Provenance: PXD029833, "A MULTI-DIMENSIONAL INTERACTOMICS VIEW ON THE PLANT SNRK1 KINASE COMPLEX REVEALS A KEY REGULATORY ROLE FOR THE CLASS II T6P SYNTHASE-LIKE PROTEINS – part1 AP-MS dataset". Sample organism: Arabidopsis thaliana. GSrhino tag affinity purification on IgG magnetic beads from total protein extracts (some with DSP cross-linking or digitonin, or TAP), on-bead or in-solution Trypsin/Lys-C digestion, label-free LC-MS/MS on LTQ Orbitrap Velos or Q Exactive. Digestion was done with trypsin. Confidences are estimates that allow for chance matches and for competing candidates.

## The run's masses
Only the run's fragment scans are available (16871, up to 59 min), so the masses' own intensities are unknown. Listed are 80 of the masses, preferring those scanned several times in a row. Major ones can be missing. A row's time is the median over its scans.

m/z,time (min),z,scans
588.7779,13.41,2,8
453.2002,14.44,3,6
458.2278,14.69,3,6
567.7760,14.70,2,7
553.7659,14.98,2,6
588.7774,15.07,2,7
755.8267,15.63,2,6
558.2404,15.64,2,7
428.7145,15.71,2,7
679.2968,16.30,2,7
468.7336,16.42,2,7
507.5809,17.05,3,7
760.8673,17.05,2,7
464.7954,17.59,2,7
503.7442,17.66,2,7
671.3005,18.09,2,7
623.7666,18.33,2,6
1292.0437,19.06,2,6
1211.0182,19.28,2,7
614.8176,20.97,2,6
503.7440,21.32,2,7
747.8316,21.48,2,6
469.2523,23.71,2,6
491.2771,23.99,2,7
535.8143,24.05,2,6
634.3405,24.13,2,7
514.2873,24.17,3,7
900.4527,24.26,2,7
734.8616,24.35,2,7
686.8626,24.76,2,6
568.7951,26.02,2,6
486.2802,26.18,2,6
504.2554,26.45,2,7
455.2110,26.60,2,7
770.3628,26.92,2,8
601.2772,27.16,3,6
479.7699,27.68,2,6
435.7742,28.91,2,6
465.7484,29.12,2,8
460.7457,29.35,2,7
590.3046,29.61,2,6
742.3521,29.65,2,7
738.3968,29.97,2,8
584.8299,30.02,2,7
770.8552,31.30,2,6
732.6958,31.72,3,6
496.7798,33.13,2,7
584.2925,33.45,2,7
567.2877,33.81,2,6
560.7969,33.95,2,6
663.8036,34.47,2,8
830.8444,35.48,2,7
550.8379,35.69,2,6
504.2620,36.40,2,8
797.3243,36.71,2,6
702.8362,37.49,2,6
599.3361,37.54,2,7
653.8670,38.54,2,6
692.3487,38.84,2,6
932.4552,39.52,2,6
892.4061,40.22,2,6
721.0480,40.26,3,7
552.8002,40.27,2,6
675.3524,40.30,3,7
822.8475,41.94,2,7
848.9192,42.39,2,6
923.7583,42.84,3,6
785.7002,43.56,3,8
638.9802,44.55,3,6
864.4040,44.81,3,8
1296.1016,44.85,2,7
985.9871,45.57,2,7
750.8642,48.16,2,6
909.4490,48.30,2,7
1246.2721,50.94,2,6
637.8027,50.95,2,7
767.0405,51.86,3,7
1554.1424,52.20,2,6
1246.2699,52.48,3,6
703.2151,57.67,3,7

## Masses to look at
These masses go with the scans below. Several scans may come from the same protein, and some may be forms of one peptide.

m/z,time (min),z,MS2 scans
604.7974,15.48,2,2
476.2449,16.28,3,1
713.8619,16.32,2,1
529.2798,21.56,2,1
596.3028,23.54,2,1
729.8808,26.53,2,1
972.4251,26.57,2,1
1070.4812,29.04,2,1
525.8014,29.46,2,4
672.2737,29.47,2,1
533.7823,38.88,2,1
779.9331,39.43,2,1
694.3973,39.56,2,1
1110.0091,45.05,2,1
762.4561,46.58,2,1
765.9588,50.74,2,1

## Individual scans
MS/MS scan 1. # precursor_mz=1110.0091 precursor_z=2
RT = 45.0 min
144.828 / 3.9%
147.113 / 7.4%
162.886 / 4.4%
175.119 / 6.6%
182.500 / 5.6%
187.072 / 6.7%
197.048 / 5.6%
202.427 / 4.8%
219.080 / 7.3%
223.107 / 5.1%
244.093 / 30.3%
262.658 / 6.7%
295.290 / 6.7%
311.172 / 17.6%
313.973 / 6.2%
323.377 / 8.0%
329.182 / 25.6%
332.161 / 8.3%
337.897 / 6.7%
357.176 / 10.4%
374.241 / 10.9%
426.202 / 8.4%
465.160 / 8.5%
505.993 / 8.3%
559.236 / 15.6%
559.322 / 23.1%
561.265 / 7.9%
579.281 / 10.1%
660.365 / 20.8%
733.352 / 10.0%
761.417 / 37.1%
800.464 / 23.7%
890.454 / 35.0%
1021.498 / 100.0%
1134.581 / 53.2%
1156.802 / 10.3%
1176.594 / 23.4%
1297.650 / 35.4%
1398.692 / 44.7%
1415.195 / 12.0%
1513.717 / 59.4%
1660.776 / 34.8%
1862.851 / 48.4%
Labelled peaks: {"147.11": "y1", "374.24": "y3", "559.32": "y5", "660.37": "y6", "761.42": "y7", "890.45": "y8", "1021.50": "y9", "1134.58": "y10", "1297.65": "y11", "1398.69": "y12", "1513.72": "y13", "1660.78": "y14", "1862.85": "y16", "187.07": "b2", "244.09": "b3", "357.18": "b4", "559.24": "b6", "426.20": "b5-18", "329.18": "a4", "465.16": "int SDFD"}
Best hit: ADGLSDFDTYIMETTGQNLK (confidence 0.99)

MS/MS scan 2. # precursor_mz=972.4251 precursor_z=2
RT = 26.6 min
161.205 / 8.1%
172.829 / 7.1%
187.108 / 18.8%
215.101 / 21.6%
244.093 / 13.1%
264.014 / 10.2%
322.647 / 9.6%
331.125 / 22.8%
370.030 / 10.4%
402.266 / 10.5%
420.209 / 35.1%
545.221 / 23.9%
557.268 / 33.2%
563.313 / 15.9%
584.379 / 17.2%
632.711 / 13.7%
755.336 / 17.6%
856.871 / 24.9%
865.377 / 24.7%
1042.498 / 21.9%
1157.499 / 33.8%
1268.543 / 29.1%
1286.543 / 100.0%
Labelled peaks: {"420.21": "y4", "557.27": "y5", "1042.50": "y9", "1157.50": "y10", "1286.54": "y11", "865.38": "y15(2+)", "215.10": "b2", "545.22": "b5", "1268.54": "y11-18", "755.34": "y13-18(2+)", "856.87": "y15-17(2+)", "187.11": "a2", "244.09": "int DQ", "331.13": "int SDQ"}
Best hit: DVSDQIEDEDQLHGTDK (confidence 0.90)

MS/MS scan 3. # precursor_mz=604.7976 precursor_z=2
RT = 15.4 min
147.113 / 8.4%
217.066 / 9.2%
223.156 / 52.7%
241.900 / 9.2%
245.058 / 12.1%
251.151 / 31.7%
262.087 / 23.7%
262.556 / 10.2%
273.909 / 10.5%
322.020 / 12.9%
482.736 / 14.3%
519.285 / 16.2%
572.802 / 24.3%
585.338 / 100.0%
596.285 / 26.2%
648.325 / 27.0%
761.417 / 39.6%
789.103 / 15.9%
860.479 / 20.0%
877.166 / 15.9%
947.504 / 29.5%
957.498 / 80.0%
Labelled peaks: {"147.11": "y1", "519.29": "y4", "648.33": "y5", "761.42": "y6", "860.48": "y7", "947.50": "y8", "262.09": "b2", "245.06": "b2-17", "572.80": "p-64(2+)", "596.29": "p-17(2+)"}
Best hit: M[Oxidation]NSVLETDRK (confidence 0.99)

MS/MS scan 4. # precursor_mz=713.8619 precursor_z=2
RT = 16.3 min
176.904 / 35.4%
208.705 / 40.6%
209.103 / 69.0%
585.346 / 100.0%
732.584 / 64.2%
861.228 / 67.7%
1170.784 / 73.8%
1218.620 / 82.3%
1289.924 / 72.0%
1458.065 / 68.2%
Labelled peaks: {"585.35": "y5", "1218.62": "y11", "209.10": "b2"}
Best hit: HAASNVFDKPGQR (confidence 0.60); else another sequence or form (confidence 0.40)

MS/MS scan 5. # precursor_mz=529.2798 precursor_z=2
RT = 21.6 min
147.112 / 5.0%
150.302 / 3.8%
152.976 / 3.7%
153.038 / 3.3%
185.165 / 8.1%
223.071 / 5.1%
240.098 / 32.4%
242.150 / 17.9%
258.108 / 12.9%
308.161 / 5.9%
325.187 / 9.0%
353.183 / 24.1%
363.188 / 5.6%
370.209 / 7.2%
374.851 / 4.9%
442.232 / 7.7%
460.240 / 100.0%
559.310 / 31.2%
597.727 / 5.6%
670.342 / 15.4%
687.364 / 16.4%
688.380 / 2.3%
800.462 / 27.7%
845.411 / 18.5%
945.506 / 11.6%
Labelled peaks: {"147.11": "y1", "363.19": "y3", "460.24": "y4", "559.31": "y5", "687.36": "y6", "800.46": "y7", "258.11": "b2", "442.23": "y4-18", "670.34": "y6-17", "240.10": "b2-18", "353.18": "b3-18", "242.15": "int QL", "325.19": "int QVP", "370.21": "int QLQ"}
Best hit: EQLQVPSEK (confidence 0.99)

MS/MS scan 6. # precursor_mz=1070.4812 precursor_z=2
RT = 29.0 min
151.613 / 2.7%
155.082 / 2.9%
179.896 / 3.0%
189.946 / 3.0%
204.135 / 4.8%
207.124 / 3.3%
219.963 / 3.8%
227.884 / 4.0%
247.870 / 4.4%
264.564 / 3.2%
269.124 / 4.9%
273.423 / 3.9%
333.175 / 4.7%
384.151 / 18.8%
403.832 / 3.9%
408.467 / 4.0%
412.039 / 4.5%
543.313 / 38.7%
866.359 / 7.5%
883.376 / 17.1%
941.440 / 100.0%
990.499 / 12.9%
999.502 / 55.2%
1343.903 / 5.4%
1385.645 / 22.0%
Labelled peaks: {"204.14": "y2", "333.18": "y3", "543.31": "y5", "999.50": "y9", "1385.65": "y12", "941.44": "y17(2+)", "866.36": "b8-18", "155.08": "int PG", "269.12": "int PGN", "384.15": "int PGND"}
Best hit: EEPGNDLEQEPETEPIEGK (confidence 0.90)

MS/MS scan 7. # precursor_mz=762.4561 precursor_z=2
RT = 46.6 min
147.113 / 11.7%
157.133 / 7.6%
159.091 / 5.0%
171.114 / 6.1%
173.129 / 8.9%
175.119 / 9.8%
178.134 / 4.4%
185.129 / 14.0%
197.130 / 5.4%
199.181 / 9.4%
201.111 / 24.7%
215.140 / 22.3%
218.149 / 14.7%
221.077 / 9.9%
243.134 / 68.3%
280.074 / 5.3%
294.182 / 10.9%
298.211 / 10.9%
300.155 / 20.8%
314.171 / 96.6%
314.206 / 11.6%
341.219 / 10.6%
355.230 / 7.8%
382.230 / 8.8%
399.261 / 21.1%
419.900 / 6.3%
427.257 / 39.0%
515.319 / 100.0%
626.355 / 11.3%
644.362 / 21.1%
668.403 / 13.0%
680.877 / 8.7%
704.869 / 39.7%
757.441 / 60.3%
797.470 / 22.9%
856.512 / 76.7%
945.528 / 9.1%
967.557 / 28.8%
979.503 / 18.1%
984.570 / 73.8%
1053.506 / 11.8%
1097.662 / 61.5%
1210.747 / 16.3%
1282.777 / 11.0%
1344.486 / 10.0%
Labelled peaks: {"147.11": "y1", "218.15": "y2", "515.32": "y5", "644.36": "y6", "757.44": "y7", "856.51": "y8", "984.57": "y9", "1097.66": "y10", "1210.75": "y11", "243.13": "b2", "314.17": "b3", "427.26": "b4", "668.40": "b6", "314.21": "y3-17", "626.36": "y6-18", "967.56": "y9-17", "215.14": "a2", "399.26": "a4", "157.13": "int AL-28", "185.13": "int AL", "298.21": "int ALL", "341.22": "int LQV"}
Best hit: LEALLQVLEPSLAK (confidence 0.99)

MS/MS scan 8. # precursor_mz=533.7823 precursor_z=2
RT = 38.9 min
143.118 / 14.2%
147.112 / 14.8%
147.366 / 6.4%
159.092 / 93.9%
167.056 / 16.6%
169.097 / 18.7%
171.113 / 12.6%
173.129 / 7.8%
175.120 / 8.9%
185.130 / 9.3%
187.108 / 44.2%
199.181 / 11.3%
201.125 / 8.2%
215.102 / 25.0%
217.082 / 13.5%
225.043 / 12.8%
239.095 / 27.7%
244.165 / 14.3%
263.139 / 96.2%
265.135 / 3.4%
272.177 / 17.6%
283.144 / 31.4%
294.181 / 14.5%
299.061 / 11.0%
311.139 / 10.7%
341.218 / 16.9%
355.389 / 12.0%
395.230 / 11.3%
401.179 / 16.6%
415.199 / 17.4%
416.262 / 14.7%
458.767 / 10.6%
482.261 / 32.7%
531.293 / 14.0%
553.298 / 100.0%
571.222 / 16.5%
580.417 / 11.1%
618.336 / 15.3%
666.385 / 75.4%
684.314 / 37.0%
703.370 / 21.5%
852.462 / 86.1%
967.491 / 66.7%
Labelled peaks: {"147.11": "y1", "294.18": "y2", "395.23": "y3", "482.26": "y4", "553.30": "y5", "666.39": "y6", "852.46": "y7", "967.49": "y8", "215.10": "b2", "401.18": "b3", "187.11": "a2", "185.13": "int LA", "415.20": "int DWL", "159.09": "imm W"}
Best hit: VDWLASTFK (confidence 0.99)

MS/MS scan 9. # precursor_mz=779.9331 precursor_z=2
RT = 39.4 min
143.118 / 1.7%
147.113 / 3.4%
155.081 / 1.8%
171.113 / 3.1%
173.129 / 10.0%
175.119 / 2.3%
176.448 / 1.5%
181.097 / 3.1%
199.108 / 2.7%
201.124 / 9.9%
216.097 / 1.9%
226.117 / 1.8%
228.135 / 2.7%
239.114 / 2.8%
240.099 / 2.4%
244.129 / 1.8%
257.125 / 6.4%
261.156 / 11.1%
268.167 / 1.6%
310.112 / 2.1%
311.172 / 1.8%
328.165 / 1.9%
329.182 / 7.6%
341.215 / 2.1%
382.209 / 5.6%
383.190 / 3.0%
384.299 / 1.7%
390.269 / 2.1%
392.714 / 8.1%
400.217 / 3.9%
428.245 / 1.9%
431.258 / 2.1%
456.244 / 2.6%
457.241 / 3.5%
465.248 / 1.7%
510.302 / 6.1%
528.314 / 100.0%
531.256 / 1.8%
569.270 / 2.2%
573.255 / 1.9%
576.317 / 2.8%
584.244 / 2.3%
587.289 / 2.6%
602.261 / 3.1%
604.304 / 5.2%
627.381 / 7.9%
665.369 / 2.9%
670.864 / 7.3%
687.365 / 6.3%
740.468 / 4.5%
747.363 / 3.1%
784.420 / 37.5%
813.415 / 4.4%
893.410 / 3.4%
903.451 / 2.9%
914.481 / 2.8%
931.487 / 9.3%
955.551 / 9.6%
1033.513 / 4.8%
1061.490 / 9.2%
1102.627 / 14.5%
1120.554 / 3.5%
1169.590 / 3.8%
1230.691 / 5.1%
Labelled peaks: {"147.11": "y1", "261.16": "y2", "431.26": "y4", "528.31": "y5", "627.38": "y6", "740.47": "y7", "955.55": "y9", "1102.63": "y10", "1230.69": "y11", "201.12": "b2", "329.18": "b3", "457.24": "b4", "604.30": "b5", "244.13": "y2-17", "670.86": "y12-18(2+)", "311.17": "b3-18", "914.48": "b8-18", "173.13": "a2", "576.32": "a5", "143.12": "int GI-28", "155.08": "int PG", "171.11": "int GI", "216.10": "int NT", "228.14": "int IN", "257.13": "int QQ", "268.17": "int PGI", "382.21": "int PGIN"}
Best hit: SLQQFNTLVPGINK (confidence 0.99)

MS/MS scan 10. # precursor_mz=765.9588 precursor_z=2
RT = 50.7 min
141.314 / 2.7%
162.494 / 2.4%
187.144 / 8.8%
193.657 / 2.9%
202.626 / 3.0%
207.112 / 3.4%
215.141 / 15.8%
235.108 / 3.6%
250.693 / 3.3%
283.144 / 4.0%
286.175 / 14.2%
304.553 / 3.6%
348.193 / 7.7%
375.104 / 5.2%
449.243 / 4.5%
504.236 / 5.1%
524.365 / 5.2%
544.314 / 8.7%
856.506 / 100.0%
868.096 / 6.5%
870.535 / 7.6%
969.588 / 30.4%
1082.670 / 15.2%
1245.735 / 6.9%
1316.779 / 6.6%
Labelled peaks: {"856.51": "y7", "969.59": "y8", "1082.67": "y9", "1245.74": "y10", "1316.78": "y11", "215.14": "b2", "286.18": "b3", "449.24": "b4", "544.31": "b5-18", "187.14": "a2", "207.11": "int AY-28", "235.11": "int AY", "348.19": "int LAY"}
Best hit: TLAYLLPIVQLMR (confidence 0.90)

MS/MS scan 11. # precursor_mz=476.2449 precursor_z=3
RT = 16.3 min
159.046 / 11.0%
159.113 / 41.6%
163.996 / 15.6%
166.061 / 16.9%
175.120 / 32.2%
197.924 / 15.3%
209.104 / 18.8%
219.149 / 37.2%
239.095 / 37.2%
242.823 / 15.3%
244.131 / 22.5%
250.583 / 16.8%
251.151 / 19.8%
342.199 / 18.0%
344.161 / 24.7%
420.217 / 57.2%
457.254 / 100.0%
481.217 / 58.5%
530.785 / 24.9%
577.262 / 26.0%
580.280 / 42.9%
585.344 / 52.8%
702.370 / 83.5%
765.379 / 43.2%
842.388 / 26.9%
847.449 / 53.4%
Labelled peaks: {"175.12": "y1", "457.25": "y4", "585.34": "y5", "847.45": "y7", "530.79": "y9(2+)", "209.10": "b2", "481.22": "b5", "580.28": "b6", "842.39": "b8", "244.13": "int DK"}
Best hit: HAASNVFDKPGQR (confidence 0.99)

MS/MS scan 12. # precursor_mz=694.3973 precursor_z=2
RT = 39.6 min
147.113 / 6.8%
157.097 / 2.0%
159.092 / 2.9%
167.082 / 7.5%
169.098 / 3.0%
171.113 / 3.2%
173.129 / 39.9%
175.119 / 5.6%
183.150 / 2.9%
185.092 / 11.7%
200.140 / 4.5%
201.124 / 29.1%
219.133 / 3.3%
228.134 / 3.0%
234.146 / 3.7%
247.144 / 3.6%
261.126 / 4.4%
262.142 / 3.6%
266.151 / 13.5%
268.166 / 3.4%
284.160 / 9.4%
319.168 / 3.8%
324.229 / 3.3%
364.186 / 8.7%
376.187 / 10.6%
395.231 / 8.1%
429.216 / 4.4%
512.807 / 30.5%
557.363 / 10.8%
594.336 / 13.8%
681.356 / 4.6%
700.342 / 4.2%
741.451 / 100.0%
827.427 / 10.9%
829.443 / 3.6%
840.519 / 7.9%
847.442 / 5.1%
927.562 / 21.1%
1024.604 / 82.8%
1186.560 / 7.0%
Labelled peaks: {"147.11": "y1", "234.15": "y2", "557.36": "y5", "741.45": "y7", "840.52": "y8", "927.56": "y9", "1024.60": "y10", "512.81": "y10(2+)", "594.34": "y11(2+)", "201.12": "b2", "364.19": "b3", "173.13": "a2", "157.10": "int PS-28", "167.08": "int PS-18", "185.09": "int PS", "261.13": "int YP", "266.15": "int PSV-18", "284.16": "int PSV", "324.23": "int PLL", "395.23": "int PSPL"}
Best hit: SLYPSVPSPLLSK (confidence 0.99)

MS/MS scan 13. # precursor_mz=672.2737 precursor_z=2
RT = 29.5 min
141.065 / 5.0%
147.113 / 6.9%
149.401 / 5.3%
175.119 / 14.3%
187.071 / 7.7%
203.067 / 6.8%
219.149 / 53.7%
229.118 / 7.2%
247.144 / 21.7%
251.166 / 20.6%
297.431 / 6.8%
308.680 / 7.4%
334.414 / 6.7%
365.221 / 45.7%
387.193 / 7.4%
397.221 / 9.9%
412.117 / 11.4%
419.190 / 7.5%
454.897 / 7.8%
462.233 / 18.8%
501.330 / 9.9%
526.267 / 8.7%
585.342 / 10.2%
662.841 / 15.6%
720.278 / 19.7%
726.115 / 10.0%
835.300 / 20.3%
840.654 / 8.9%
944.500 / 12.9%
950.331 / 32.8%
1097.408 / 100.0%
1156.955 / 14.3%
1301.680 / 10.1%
Labelled peaks: {"175.12": "y1", "419.19": "y3", "720.28": "y6", "835.30": "y7", "950.33": "y8", "1097.41": "y9", "247.14": "b2", "219.15": "a2", "187.07": "int GE"}
Best hit: FVFDDGEDEDR (confidence 0.99)

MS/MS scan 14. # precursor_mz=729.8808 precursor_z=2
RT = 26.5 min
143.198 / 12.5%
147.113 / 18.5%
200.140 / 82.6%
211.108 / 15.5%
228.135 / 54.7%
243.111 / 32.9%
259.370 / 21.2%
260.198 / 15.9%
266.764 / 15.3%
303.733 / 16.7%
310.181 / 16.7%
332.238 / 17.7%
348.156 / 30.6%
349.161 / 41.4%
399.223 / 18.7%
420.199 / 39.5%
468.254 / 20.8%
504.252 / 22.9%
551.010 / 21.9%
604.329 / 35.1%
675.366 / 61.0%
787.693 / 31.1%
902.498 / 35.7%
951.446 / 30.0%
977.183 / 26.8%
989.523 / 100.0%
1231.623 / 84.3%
Labelled peaks: {"147.11": "y1", "260.20": "y2", "604.33": "y5", "675.37": "y6", "902.50": "y8", "989.52": "y9", "1231.62": "y11", "228.14": "b2", "211.11": "b2-17", "200.14": "a2"}
Best hit: NLNQSNIASEQLK (confidence 0.99)

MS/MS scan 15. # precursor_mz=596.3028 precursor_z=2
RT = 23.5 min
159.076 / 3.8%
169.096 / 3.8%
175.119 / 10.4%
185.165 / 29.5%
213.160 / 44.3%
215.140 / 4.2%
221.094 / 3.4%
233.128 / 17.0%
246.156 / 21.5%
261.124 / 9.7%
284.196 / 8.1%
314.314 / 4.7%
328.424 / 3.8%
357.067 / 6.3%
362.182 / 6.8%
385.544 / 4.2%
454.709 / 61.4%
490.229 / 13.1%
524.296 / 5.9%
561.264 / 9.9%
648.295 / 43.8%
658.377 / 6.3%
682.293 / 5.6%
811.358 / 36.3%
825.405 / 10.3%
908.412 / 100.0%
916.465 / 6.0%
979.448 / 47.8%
Labelled peaks: {"175.12": "y1", "246.16": "y2", "490.23": "y4", "561.26": "y5", "648.30": "y6", "811.36": "y7", "908.41": "y8", "454.71": "y8(2+)", "979.45": "y9", "213.16": "b2", "284.20": "b3", "185.17": "a2", "159.08": "int SA", "169.10": "int AP", "233.13": "int PY-28", "261.12": "int PY"}
Best hit: VLAPYSAEDAR (confidence 0.99)

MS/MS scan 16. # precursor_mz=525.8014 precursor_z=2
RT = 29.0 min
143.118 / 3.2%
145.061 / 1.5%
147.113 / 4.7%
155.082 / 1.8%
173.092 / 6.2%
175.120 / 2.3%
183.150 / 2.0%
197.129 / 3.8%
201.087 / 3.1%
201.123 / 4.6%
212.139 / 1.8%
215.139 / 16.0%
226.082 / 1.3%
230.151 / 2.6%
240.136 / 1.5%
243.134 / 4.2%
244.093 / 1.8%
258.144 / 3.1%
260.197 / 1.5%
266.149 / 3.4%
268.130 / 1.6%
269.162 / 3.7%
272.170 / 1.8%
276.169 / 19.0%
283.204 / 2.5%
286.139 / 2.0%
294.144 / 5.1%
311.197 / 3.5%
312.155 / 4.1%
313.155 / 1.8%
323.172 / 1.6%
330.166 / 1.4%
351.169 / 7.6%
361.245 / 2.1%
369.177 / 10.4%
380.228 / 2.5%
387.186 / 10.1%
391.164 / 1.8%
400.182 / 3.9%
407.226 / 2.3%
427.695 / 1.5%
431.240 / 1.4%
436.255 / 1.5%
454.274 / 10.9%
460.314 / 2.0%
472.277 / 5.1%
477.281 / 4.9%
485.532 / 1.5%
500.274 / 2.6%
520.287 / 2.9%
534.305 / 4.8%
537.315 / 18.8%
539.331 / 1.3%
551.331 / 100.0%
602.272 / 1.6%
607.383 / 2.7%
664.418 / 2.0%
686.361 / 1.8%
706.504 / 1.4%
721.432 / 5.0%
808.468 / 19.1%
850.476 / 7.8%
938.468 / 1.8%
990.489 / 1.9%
Labelled peaks: nothing assigned
Best hit: no peptide assigned

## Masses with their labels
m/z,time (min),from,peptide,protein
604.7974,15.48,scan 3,M[Oxidation]NSVLETDRK,MDN1
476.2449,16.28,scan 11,HAASNVFDKPGQR,Uncharacterized protein (A0A178V8C7)
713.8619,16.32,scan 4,HAASNVFDKPGQR (uncertain),"Uncharacterized protein (A0A178V8C7), if the peptide is right"
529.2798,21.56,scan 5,EQLQVPSEK,HAT
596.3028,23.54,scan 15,VLAPYSAEDAR,PDH2
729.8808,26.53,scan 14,NLNQSNIASEQLK,MDN1
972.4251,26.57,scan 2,DVSDQIEDEDQLHGTDK,MDN1
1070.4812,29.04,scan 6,EEPGNDLEQEPETEPIEGK,MDN1
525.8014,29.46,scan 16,unlabelled,-
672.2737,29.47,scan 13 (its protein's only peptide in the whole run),FVFDDGEDEDR,CCHC-type domain-containing protein (A0A654FI58) (rests on one peptide)
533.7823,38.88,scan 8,VDWLASTFK,HSP70-7
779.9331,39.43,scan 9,SLQQFNTLVPGINK,MDN1
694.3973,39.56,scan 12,SLYPSVPSPLLSK,MDN1
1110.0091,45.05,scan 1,ADGLSDFDTYIMETTGQNLK,HAT
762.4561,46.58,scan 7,LEALLQVLEPSLAK,RH39
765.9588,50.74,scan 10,TLAYLLPIVQLMR,RH39

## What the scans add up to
- Scans 1 and 5: 2 peptides of Zinc finger BED domain-containing protein DAYSLEEPER (HAT, Q9M2N5). These scans cover residues 381-389 and 571-590 of its 696 residues.
- Scans 2, 3, 6, 9, 12 and 14: 6 peptides of Midasin (MDN1, A0A1P8AUY4). These scans cover residues 290-303, 1533-1542, 1939-1951, 2057-2069, 4566-4582 and 4808-4826 of its 5400 residues.
- Scans 7 and 10: 2 peptides of DEAD-box ATP-dependent RNA helicase 39 (RH39, Q56X76). These scans cover residues 163-175 and 356-369 of its 621 residues.